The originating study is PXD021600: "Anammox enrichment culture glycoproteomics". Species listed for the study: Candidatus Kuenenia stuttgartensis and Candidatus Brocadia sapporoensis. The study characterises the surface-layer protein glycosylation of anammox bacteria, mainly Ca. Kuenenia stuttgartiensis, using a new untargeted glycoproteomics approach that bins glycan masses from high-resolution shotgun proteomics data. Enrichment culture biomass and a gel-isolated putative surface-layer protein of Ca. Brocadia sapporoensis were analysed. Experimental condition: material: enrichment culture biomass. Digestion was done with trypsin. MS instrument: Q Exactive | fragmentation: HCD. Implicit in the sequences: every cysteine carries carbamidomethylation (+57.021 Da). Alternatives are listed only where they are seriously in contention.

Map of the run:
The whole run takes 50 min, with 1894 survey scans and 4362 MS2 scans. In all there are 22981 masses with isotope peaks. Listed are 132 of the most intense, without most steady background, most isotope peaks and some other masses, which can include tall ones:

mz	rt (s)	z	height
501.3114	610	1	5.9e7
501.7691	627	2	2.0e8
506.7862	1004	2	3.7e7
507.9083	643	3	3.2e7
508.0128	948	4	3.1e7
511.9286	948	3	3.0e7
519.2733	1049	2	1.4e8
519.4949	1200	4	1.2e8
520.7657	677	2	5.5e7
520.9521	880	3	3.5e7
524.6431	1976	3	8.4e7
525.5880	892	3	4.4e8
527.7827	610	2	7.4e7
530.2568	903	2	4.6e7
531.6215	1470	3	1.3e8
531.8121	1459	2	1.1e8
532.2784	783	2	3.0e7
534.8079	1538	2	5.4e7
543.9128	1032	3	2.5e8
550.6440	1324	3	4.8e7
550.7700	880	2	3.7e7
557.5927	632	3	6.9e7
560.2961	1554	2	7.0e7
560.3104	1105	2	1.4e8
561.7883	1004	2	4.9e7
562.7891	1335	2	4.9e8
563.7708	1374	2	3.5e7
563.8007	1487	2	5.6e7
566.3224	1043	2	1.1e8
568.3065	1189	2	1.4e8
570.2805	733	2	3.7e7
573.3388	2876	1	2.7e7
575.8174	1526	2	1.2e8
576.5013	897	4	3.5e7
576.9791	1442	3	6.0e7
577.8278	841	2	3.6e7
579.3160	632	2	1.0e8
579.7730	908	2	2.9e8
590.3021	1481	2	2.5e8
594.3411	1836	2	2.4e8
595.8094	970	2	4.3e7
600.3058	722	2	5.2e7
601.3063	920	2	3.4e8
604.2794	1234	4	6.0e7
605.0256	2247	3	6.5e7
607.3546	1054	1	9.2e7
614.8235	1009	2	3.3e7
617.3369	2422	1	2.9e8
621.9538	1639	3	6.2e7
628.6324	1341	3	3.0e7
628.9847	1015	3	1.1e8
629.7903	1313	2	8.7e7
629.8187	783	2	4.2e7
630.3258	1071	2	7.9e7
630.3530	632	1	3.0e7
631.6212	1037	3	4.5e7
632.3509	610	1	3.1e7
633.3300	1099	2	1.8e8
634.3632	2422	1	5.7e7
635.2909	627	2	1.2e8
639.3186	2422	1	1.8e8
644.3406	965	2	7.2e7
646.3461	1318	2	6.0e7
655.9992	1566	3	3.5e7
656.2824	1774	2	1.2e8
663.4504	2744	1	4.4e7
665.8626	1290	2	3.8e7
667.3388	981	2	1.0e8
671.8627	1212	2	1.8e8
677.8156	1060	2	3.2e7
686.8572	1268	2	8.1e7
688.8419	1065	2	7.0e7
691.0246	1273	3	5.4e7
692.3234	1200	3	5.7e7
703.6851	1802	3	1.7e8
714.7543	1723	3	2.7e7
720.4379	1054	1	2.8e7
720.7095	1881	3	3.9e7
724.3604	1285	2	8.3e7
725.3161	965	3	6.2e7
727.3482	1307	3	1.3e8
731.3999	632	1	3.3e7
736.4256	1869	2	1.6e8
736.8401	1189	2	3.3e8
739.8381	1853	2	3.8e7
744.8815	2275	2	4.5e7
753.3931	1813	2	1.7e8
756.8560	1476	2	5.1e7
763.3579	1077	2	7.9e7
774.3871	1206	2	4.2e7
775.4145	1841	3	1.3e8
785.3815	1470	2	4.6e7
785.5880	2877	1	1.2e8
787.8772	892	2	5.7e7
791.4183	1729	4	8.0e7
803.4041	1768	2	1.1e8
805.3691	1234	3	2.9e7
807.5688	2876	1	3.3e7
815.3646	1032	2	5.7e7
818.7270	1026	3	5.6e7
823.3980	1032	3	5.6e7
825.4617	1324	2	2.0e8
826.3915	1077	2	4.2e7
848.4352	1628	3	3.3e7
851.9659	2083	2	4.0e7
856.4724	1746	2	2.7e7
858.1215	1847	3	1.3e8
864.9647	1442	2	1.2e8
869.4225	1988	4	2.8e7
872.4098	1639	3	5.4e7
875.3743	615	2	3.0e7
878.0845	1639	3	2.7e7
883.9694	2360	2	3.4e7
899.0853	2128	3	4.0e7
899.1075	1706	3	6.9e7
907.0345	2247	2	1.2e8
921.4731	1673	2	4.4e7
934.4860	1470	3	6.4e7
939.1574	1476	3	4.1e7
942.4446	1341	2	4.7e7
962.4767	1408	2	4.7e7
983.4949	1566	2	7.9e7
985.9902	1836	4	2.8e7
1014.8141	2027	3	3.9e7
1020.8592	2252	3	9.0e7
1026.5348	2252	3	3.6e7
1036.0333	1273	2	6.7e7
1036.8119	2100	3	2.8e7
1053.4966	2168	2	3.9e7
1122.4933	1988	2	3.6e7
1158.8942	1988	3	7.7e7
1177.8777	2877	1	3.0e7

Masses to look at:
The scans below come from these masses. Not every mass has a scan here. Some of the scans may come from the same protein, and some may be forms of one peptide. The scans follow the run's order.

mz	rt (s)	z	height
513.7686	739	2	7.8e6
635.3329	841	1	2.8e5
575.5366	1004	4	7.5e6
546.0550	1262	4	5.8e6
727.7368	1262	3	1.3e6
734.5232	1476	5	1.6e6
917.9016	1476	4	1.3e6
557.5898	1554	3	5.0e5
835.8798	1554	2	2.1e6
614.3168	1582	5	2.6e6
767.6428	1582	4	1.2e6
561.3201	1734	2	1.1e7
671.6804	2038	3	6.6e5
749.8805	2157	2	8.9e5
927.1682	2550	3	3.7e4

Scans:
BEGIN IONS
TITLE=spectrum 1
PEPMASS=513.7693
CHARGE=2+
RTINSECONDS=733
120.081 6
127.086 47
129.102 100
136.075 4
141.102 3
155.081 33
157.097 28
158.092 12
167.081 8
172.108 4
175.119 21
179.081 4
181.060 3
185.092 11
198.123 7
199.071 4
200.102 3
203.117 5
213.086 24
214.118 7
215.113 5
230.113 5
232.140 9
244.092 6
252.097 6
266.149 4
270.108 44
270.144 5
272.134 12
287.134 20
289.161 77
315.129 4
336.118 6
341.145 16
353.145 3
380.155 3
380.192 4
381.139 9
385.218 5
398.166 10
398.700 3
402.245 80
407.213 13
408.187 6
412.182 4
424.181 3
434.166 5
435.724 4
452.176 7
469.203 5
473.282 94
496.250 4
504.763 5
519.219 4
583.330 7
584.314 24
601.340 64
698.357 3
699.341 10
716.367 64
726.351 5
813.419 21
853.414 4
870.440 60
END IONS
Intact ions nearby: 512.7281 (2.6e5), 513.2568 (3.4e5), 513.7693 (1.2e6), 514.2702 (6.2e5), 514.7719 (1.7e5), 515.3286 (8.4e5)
Fragment matches: y1 +R at 175.119, y2 +G at 232.140, y3 +G at 289.161, y4 +L at 402.245, y5 +A at 473.282, y6 +Q at 601.340, y7 +D at 716.367, y8 +P at 813.419, y8²⁺ at 407.213, y9 +G at 870.440, y9²⁺ at 435.724, b2 +GV at 157.097, b3 +G at 214.118, y1-NH3 at 158.092, y2-NH3 at 215.113, y3-NH3 at 272.134, y4-NH3 at 385.218, y6-NH3 at 584.314, y7-H2O at 698.357, y7-NH3 at 699.341, y8-NH3²⁺ at 398.700, y9-NH3 at 853.414, b5-H2O at 408.187, a2 at 129.102, precursor-H2O²⁺ at 504.763, GP-CO internal at 127.086, GP internal at 155.081, QA-CO internal at 172.108, PD-CO internal at 185.092, QA internal at 200.102, PD internal at 213.086, DQ internal at 244.092, GPD internal at 270.108, DQA internal at 315.129, PDQ internal at 341.145, GPDQ internal at 398.166, PDQA internal at 412.182
Rank 1: GVGPDQALGGR
Posterior probability: 99%
From: Nitrite oxidoreductase subunit A (narG, Q1PZD8, Kuenenia stuttgartiensis)

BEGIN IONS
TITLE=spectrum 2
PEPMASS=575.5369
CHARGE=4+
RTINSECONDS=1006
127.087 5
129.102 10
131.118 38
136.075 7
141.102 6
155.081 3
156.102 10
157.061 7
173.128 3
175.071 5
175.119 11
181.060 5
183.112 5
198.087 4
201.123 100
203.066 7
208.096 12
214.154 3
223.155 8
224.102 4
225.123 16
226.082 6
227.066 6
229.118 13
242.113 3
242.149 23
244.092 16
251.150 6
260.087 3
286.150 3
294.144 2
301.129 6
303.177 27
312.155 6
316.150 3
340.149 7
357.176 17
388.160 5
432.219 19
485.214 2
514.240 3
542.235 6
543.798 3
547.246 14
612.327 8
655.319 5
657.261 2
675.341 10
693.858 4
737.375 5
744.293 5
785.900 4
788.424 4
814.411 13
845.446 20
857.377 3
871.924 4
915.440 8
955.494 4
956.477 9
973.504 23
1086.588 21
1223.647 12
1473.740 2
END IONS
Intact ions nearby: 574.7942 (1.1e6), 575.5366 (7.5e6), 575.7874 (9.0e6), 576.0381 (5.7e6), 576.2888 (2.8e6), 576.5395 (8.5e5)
Fragment matches: y1 +R at 175.119, y2 +Q at 303.177, y3 +E at 432.219, y4 +D at 547.246, y5 +K at 675.341, y6 +L at 788.424, y7 +G at 845.446, y8 +Q at 973.504, y9 +I at 1086.588, y9²⁺ at 543.798, y10 +H at 1223.647, y10²⁺ at 612.327, y11²⁺ +Y at 693.858, y12 +S at 1473.740, y12²⁺ at 737.375, y13²⁺ +P at 785.900, y14²⁺ +G at 814.411, y15²⁺ +D at 871.924, y16²⁺ +S at 915.440, b2 +LQ at 242.149, b3 +D at 357.176, y2-NH3 at 286.150, y8-H2O at 955.494, y8-NH3 at 956.477, b2-NH3 at 225.123, b3-NH3 at 340.149, a2 at 214.154, GP-CO internal at 127.087, GP internal at 155.081, IS-CO internal at 173.128, SD-CO internal at 175.071, IS-H2O internal at 183.112, IS internal at 201.123, SD internal at 203.066, HI-CO internal at 223.155, GPS-H2O internal at 224.102, DI internal at 229.118, GPS internal at 242.113, QD internal at 244.092, HI internal at 251.150, SDG internal at 260.087, YH internal at 301.129, DIS internal at 316.150, SYH internal at 388.160, PSYH internal at 485.214, Imm-Y at 136.075
Rank 1: LQDISDGPSYHIQGLKDEQR
Posterior probability: 99%
From: Nitrite oxidoreductase subunit A (narG, Q1PZD8, Kuenenia stuttgartiensis)

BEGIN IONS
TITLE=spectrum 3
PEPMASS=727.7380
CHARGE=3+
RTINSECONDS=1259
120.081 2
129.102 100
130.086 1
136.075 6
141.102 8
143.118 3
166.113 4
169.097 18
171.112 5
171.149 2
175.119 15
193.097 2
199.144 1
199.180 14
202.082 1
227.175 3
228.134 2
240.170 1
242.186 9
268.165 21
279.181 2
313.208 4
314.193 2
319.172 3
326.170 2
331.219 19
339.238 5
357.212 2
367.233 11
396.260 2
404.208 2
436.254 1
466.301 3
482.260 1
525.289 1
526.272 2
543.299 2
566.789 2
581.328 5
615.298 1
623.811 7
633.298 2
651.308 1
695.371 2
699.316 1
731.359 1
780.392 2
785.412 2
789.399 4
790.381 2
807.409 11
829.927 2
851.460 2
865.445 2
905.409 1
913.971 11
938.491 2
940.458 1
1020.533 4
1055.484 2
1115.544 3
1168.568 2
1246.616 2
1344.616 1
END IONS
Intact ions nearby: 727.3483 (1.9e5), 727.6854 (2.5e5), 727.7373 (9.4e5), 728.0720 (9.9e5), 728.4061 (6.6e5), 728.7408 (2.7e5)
Fragment matches: y1 +R at 175.119, y2 +R at 331.219, y2²⁺ at 166.113, y4 +PD at 543.299, y6 +TY at 807.409, y6²⁺ at 404.208, y9²⁺ +PLD at 566.789, y10 +N at 1246.616, y10²⁺ at 623.811, y13²⁺ +VVD at 780.392, y14²⁺ +V at 829.927, y15²⁺ +A at 865.445, y16²⁺ +P at 913.971, b2 +LL at 227.175, y2-H2O at 313.208, y2-NH3 at 314.193, y4-H2O at 525.289, y4-NH3 at 526.272, y6-H2O at 789.399, y6-NH3 at 790.381, y7-NH3 at 905.409, y9-NH3 at 1115.544, y10-NH3²⁺ at 615.298, y11-NH3 at 1344.616, a2 at 199.180, PAV internal at 268.165, PLD internal at 326.170, LKP internal at 339.238, PAVV internal at 367.233, KPAV internal at 396.260, PAVVV internal at 466.301, PAVVVD internal at 581.328, Imm-Y at 136.075
Rank 1: LLKPAVVVDNPLDTYPDRR
Posterior probability: 99%
From: Nitrite oxidoreductase subunit A (narG, Q1PZD8, Kuenenia stuttgartiensis)
Probable co-eluting peptide: VAGYSNSSFVIDLQHQDGSR (3+, m/z 727.35): b2 at 171.112, b3 at 228.134, y3 at 319.172, y6 at 699.316, y8 at 940.458, y9 at 1055.484, y10 at 1168.568

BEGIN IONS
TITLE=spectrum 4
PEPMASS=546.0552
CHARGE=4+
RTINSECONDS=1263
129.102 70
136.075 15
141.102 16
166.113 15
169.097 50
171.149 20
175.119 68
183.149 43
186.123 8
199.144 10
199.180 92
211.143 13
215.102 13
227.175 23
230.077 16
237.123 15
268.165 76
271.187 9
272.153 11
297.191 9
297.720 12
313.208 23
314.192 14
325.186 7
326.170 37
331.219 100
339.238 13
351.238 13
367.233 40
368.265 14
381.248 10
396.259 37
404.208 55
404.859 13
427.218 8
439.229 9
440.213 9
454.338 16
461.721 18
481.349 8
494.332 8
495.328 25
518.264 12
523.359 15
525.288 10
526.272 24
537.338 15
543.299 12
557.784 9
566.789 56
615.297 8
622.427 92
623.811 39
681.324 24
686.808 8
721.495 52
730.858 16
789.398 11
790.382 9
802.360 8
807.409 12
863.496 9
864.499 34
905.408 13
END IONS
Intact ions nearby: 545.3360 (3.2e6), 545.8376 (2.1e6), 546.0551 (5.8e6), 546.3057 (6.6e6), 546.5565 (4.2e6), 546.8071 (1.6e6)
Same neutral mass as scan 3, in a different charge state and at about the same time. The peaks in common include scan 3's y1, y2, y2²⁺, y4, y6, y6²⁺, y9²⁺ and y10²⁺.
Fragment matches: y1 +R at 175.119, y2 +R at 331.219, y2²⁺ at 166.113, y4 +PD at 543.299, y4²⁺ at 272.153, y6 +TY at 807.409, y6²⁺ at 404.208, y7²⁺ +D at 461.721, y8²⁺ +L at 518.264, y9²⁺ +P at 566.789, y10²⁺ +N at 623.811, y11²⁺ +D at 681.324, y12²⁺ +V at 730.858, b2 +LL at 227.175, b5 +KPA at 523.359, b6 +V at 622.427, b7 +V at 721.495, y2-H2O at 313.208, y2-NH3 at 314.192, y4-H2O at 525.288, y4-NH3 at 526.272, y6-H2O at 789.398, y6-NH3 at 790.382, y7-NH3 at 905.408, y9-H2O²⁺ at 557.784, y10-NH3²⁺ at 615.297, a2 at 199.180, PA-CO internal at 141.102, PA internal at 169.097, VV-CO internal at 171.149, PL-CO internal at 183.149, VV internal at 199.144, PL internal at 211.143, VD internal at 215.102, DN internal at 230.077, PAV internal at 268.165, KPA internal at 297.191, NPL internal at 325.186, PLD internal at 326.170, LKP internal at 339.238, PAVV internal at 367.233, KPAV internal at 396.259, PLDT internal at 427.218, DNPL internal at 440.213, Imm-Y at 136.075
Rank 1: LLKPAVVVDNPLDTYPDRR
Posterior probability: 99%
From: Nitrite oxidoreductase subunit A (narG, Q1PZD8, Kuenenia stuttgartiensis)

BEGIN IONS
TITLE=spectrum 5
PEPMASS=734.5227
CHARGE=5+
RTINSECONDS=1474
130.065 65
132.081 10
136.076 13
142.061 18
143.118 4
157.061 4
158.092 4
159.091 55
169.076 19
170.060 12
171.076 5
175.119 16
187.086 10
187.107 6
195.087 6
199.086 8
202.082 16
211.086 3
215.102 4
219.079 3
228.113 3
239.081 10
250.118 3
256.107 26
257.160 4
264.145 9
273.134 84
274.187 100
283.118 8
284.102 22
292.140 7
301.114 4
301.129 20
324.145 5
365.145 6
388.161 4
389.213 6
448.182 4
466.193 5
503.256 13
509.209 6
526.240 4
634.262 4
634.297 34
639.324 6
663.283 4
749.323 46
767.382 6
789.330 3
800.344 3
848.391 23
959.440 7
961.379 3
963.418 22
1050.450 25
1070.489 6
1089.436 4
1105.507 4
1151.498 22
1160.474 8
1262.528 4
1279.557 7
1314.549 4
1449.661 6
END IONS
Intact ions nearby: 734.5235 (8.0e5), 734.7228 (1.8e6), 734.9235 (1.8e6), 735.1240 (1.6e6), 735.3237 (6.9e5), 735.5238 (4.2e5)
Fragment matches: y1 +R at 175.119, y2 +V at 274.187, y3 +D at 389.213, y4 +N at 503.256, y5 +M at 634.297, y6 +D at 749.323, y7 +V at 848.391, y8 +D at 963.418, y9 +S at 1050.450, y10 +T at 1151.498, y11 +Q at 1279.557, y13 +GL at 1449.661, y17²⁺ at 959.440, b2 +NW at 301.129, b3 +S at 388.161, y1-NH3 at 158.092, y2-NH3 at 257.160, y11-NH3 at 1262.528, b2-H2O at 283.118, b2-NH3 at 284.102, a2 at 273.134, DV-CO internal at 187.107, HG internal at 195.087, SN internal at 202.082, DV internal at 215.102, PGH internal at 292.140, GDQ internal at 301.114, WH internal at 324.145, SNY internal at 365.145, SNYT internal at 466.193, PFSHG internal at 526.240, PFSHGL internal at 639.324, Imm-Y at 136.076, Imm-W at 159.091
Rank 1: NWSNYTWHGDQAPGHPFSHGLQTSDVDMNDVR
Posterior probability: 98%
From: Nitrite oxidoreductase subunit A (narG, Q1PZD8, Kuenenia stuttgartiensis)

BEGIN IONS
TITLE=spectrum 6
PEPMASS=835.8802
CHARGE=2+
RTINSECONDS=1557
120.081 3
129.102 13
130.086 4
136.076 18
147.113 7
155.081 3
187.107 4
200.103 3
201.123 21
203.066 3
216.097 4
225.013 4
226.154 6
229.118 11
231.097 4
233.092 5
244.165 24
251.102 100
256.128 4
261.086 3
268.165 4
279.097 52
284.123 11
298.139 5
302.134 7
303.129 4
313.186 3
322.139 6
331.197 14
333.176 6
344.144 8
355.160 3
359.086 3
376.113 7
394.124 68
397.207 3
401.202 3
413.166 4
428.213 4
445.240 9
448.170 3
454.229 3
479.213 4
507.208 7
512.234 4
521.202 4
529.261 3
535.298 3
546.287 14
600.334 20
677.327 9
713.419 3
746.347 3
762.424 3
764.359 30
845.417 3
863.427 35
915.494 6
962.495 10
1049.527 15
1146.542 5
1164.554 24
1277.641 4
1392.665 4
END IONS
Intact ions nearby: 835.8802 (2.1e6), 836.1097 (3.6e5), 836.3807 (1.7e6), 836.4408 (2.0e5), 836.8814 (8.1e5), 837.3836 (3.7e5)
Fragment matches: y1 +K at 147.113, y2 +P at 244.165, y3 +S at 331.197, y4 +N at 445.240, y5 +T at 546.287, y6 +M at 677.327, y7 +S at 764.359, y8 +V at 863.427, y9 +V at 962.495, y10 +S at 1049.527, y11 +D at 1164.554, y12 +I at 1277.641, y13 +D at 1392.665, b2 +DY at 279.097, b3 +D at 394.124, b4 +I at 507.208, y1-H2O at 129.102, y1-NH3 at 130.086, y2-H2O at 226.154, y3-H2O at 313.186, y4-NH3 at 428.213, y5-NH3 at 529.261, y7-H2O at 746.347, y8-H2O at 845.417, y11-H2O at 1146.542, b2-H2O at 261.086, b3-H2O at 376.113, a2 at 251.102, a4 at 479.213, SV internal at 187.107, DI-CO internal at 201.123, DS internal at 203.066, TN internal at 216.097, DI internal at 229.118, DSV-H2O internal at 284.123, DSV internal at 302.134, TNS internal at 303.129, DID internal at 344.144, DSVV internal at 401.202, Imm-Y at 136.076
Rank 1: DYDIDSVVSMTNSPK
Posterior probability: 99%
From: Nitrite oxidoreductase subunit A (narG, Q1PZD8, Kuenenia stuttgartiensis)
Probable co-eluting peptide: LQGHVNINTATEAQLAMLPGIGEK (3+, m/z 835.77): y3 at 333.176, b5 at 535.298, y6 at 600.334, y7 at 713.419, b7 at 762.424, y9 at 915.494

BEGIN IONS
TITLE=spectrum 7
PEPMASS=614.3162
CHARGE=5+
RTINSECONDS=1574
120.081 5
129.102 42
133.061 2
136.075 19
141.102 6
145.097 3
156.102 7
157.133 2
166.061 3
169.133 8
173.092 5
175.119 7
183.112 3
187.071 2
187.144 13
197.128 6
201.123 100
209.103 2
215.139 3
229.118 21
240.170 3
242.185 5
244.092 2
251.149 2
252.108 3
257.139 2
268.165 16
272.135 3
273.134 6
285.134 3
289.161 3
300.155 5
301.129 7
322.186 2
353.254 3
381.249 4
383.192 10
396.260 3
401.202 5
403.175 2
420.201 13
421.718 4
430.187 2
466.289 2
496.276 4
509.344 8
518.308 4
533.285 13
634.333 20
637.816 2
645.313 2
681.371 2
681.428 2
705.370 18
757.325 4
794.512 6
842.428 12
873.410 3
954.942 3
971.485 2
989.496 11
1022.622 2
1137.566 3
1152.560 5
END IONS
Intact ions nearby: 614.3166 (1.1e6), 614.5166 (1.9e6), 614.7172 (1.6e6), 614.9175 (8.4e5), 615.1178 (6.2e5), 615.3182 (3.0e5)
Fragment matches: y1 +R at 175.119, y2 +N at 289.161, y3 +M at 420.201, y4 +L at 533.285, y5 +T at 634.333, y6 +A at 705.370, y7 +H at 842.428, y7²⁺ at 421.718, y8 +F at 989.496, y9 +Y at 1152.560, y10²⁺ +H at 645.313, y15²⁺ at 873.410, y16²⁺ +Y at 954.942, b2 +DI at 229.118, b3 +A at 300.155, b4 +T at 401.202, b10 at 1022.622, y2-NH3 at 272.135, y3-NH3 at 403.175, y8-H2O at 971.485, b4-H2O at 383.192, b5-H2O at 496.276, a2 at 201.123, AT-CO internal at 145.097, PV-CO internal at 169.133, AT internal at 173.092, GE internal at 187.071, TI-CO internal at 187.144, PV internal at 197.128, HA internal at 209.103, TI internal at 215.139, IK internal at 242.185, GEG internal at 244.092, IH internal at 251.149, NH internal at 252.108, FH-CO internal at 257.139, PVA internal at 268.165, HY-CO internal at 273.134, FH internal at 285.134, HY internal at 301.129, AIH internal at 322.186, PVAI internal at 381.249, KPVA internal at 396.260, PVAIH internal at 518.308, PVAIHY internal at 681.371, Imm-F at 120.081, Imm-Y at 136.075
Rank 1: DIATIKPVAIHYGEGVNHYFHATLMNR
Posterior probability: 99%
From: Nitrite oxidoreductase subunit A (narG, Q1PZD8, Kuenenia stuttgartiensis)

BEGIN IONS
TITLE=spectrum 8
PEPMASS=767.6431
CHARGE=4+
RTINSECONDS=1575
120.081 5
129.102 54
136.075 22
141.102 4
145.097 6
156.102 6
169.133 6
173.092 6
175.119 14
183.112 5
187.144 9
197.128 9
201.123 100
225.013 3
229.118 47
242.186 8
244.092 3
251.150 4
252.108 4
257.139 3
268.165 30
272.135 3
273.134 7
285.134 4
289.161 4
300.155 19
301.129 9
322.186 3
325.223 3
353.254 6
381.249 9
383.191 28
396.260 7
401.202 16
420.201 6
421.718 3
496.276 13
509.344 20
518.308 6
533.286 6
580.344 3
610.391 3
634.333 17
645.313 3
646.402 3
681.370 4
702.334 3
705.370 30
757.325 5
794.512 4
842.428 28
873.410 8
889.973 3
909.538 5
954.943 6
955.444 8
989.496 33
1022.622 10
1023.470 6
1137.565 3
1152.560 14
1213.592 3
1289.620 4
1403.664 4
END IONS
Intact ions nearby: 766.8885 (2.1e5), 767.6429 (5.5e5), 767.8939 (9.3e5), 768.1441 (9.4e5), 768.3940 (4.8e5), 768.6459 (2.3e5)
Same neutral mass as scan 7, at another charge and at about the same time. Shared peaks include scan 7's y6, y7, y7²⁺, y8, y9, y10²⁺, y15²⁺ and y16²⁺.
Fragment matches: y1 +R at 175.119, y2 +N at 289.161, y3 +M at 420.201, y4 +L at 533.286, y5 +T at 634.333, y6 +A at 705.370, y7 +H at 842.428, y7²⁺ at 421.718, y8 +F at 989.496, y9 +Y at 1152.560, y10 +H at 1289.620, y10²⁺ at 645.313, y11 +N at 1403.664, y11²⁺ at 702.334, y15²⁺ at 873.410, y16²⁺ +Y at 954.943, y17²⁺ +H at 1023.470, y21²⁺ at 1213.592, b2 +DI at 229.118, b3 +A at 300.155, b4 +T at 401.202, b9 at 909.538, b10 +I at 1022.622, b11²⁺ +H at 580.344, b17²⁺ at 889.973, y2-NH3 at 272.135, b4-H2O at 383.191, b5-H2O at 496.276, a2 at 201.123, AT-CO internal at 145.097, PV-CO internal at 169.133, AT internal at 173.092, PV internal at 197.128, IK internal at 242.186, GEG internal at 244.092, IH internal at 251.150, NH internal at 252.108, FH-CO internal at 257.139, PVA internal at 268.165, HY-CO internal at 273.134, FH internal at 285.134, HY internal at 301.129, AIH internal at 322.186, KPV internal at 325.223, PVAI internal at 381.249, KPVA internal at 396.260, PVAIH internal at 518.308, PVAIHY internal at 681.370, Imm-F at 120.081, Imm-Y at 136.075, y16²⁺ isotope at 955.444
Rank 1: DIATIKPVAIHYGEGVNHYFHATLMNR
Posterior probability: 99%
From: Nitrite oxidoreductase subunit A (narG, Q1PZD8, Kuenenia stuttgartiensis)

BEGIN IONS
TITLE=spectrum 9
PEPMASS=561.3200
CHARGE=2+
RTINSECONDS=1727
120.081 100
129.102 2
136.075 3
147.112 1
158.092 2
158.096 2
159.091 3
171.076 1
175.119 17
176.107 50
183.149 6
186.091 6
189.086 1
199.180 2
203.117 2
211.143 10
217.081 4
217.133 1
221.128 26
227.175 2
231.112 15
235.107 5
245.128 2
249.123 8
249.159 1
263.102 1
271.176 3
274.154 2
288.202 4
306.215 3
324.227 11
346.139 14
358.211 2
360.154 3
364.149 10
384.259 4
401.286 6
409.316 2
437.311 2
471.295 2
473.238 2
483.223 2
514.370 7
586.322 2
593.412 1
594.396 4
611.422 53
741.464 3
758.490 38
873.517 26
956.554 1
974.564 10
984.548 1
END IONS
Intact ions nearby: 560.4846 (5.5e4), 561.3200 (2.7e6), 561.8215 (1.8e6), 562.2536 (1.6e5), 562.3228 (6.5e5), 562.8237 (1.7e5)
Fragment matches: y1 +R at 175.119, y2 +I at 288.202, y3 +L at 401.286, y4 +L at 514.370, y5 +P at 611.422, y5²⁺ at 306.215, y6 +F at 758.490, y7 +D at 873.517, y8 +T at 974.564, b2 +FT at 249.123, b3 +D at 364.149, y1-NH3 at 158.092, y2-NH3 at 271.176, y3-NH3 at 384.259, y5-NH3 at 594.396, y6-NH3 at 741.464, y8-H2O at 956.554, b2-H2O at 231.112, b3-H2O at 346.139, a2 at 221.128, PL-CO internal at 183.149, TD-CO internal at 189.086, LL-CO internal at 199.180, PL internal at 211.143, TD internal at 217.081, FP-CO internal at 217.133, LL internal at 227.175, DF-CO internal at 235.107, FP internal at 245.128, DF internal at 263.102, PLL internal at 324.227, FPL internal at 358.211, DFP internal at 360.154, PLLI internal at 437.311, FPLL internal at 471.295, DFPL internal at 473.238, Imm-F at 120.081
Rank 1: FTDFPLLIR
Posterior probability: 99%
From: Nitrite oxidoreductase subunit A (narG, Q1PZD8, Kuenenia stuttgartiensis)

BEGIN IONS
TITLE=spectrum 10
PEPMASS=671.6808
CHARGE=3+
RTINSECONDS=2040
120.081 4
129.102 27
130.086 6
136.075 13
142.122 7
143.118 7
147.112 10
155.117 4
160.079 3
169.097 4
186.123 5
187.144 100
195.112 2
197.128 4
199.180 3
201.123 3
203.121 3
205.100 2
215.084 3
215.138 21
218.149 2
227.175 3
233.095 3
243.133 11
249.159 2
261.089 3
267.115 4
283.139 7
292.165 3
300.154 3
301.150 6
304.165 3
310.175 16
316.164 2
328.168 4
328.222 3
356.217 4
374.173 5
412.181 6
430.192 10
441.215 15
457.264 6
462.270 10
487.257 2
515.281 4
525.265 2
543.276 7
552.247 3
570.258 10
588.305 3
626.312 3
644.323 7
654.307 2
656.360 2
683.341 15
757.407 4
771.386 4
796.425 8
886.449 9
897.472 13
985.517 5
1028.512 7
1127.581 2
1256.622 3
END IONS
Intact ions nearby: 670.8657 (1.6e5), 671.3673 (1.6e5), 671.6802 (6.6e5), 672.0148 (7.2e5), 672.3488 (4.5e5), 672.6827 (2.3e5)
Fragment matches: y1 +K at 147.112, y2 +Y at 310.175, y3 +M at 441.215, y4 +E at 570.258, y5 +L at 683.341, y6 +L at 796.425, y7 +T at 897.472, y8 +M at 1028.512, y9 +V at 1127.581, y10 +E at 1256.622, b2 +TI at 215.138, b5 +DGK at 515.281, b6 +E at 644.323, b7 +I at 757.407, b8 +E at 886.449, b9 +V at 985.517, y1-H2O at 129.102, y1-NH3 at 130.086, y2-H2O at 292.165, y4-H2O at 552.247, b2-H2O at 197.128, b6-H2O at 626.312, a2 at 187.144, GK internal at 186.123, LL-CO internal at 199.180, MT-CO internal at 205.100, MT-H2O internal at 215.084, LL internal at 227.175, MT internal at 233.095, EI internal at 243.133, EM internal at 261.089, DGK internal at 301.150, TLL internal at 328.222, LLE internal at 356.217, LEM internal at 374.173, DGKE internal at 430.192, TLLE internal at 457.264, LLEM internal at 487.257, Imm-Y at 136.075
Rank 1: TIDGKEIEVMTLLEMYK
Posterior probability: 99%
From: Nitrite oxidoreductase subunit A (narG, Q1PZD8, Kuenenia stuttgartiensis)

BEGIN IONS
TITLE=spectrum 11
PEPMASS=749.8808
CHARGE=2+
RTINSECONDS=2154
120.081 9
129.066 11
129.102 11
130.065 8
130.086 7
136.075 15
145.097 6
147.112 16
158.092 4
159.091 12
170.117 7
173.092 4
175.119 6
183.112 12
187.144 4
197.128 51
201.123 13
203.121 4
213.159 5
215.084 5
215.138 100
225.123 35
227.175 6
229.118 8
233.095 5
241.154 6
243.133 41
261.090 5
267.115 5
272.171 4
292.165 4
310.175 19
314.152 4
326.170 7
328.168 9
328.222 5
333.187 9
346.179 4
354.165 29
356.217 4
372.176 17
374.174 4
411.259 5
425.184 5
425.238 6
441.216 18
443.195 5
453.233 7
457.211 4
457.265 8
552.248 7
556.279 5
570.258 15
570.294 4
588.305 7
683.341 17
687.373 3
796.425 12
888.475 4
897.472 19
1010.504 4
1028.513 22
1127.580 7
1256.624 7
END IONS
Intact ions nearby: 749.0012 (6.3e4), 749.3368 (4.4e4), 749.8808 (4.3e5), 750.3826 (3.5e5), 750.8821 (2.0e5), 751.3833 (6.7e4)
Compared with scan 10, the neutral mass is about 514.27 Da lighter. Recurring here: that scan's y3, y4, y5, y6, y7, y8, y9 and y10. Moved by the same mass: that scan's b7 to 243.133 (b2 here), b8 to 372.176 (b3 here).
Fragment matches: y1 +K at 147.112, y2 +Y at 310.175, y3 +M at 441.216, y4 +E at 570.258, y5 +L at 683.341, y6 +L at 796.425, y7 +T at 897.472, y8 +M at 1028.513, y9 +V at 1127.580, y10 +E at 1256.624, b2 +EI at 243.133, b3 +E at 372.176, y1-H2O at 129.102, y1-NH3 at 130.086, y2-H2O at 292.165, y4-H2O at 552.248, y8-H2O at 1010.504, b2-H2O at 225.123, b3-H2O at 354.165, b4-H2O at 453.233, a2 at 215.138, EV-CO internal at 201.123, MT-H2O internal at 215.084, LL internal at 227.175, EV internal at 229.118, MT internal at 233.095, EM internal at 261.090, MTL-H2O internal at 328.168, TLL internal at 328.222, MTL internal at 346.179, LLE internal at 356.217, LEM internal at 374.174, TLLE internal at 457.265, Imm-Y at 136.075
Rank 1: EIEVMTLLEMYK
Posterior probability: 99%
From: Nitrite oxidoreductase subunit A (narG, Q1PZD8, Kuenenia stuttgartiensis)

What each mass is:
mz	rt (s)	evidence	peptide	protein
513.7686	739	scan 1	GVGPDQALGGR	narG
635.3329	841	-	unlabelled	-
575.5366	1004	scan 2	LQDISDGPSYHIQGLKDEQR	narG
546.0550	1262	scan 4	LLKPAVVVDNPLDTYPDRR	narG
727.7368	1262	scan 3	LLKPAVVVDNPLDTYPDRR	narG
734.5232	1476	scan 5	NWSNYTWHGDQAPGHPFSHGLQTSDVDMNDVR	narG
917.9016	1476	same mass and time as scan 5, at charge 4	NWSNYTWHGDQAPGHPFSHGLQTSDVDMNDVR	narG
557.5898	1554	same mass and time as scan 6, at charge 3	DYDIDSVVSMTNSPK	narG
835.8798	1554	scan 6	DYDIDSVVSMTNSPK	narG
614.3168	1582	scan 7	DIATIKPVAIHYGEGVNHYFHATLMNR	narG
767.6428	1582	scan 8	DIATIKPVAIHYGEGVNHYFHATLMNR	narG
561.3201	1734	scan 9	FTDFPLLIR	narG
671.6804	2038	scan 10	TIDGKEIEVMTLLEMYK	narG
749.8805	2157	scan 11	EIEVMTLLEMYK	narG
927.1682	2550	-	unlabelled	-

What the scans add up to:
- Scans 1, 2, 3, 4, 5, 6, 7, 8, 9, 10 and 11: 9 peptides of Nitrite oxidoreductase subunit A (narG, Q1PZD8, Kuenenia stuttgartiensis). These scans cover residues 30-48, 255-297, 380-388, 406-425, 470-486, 491-505 and 514-540 of its 1148 residues.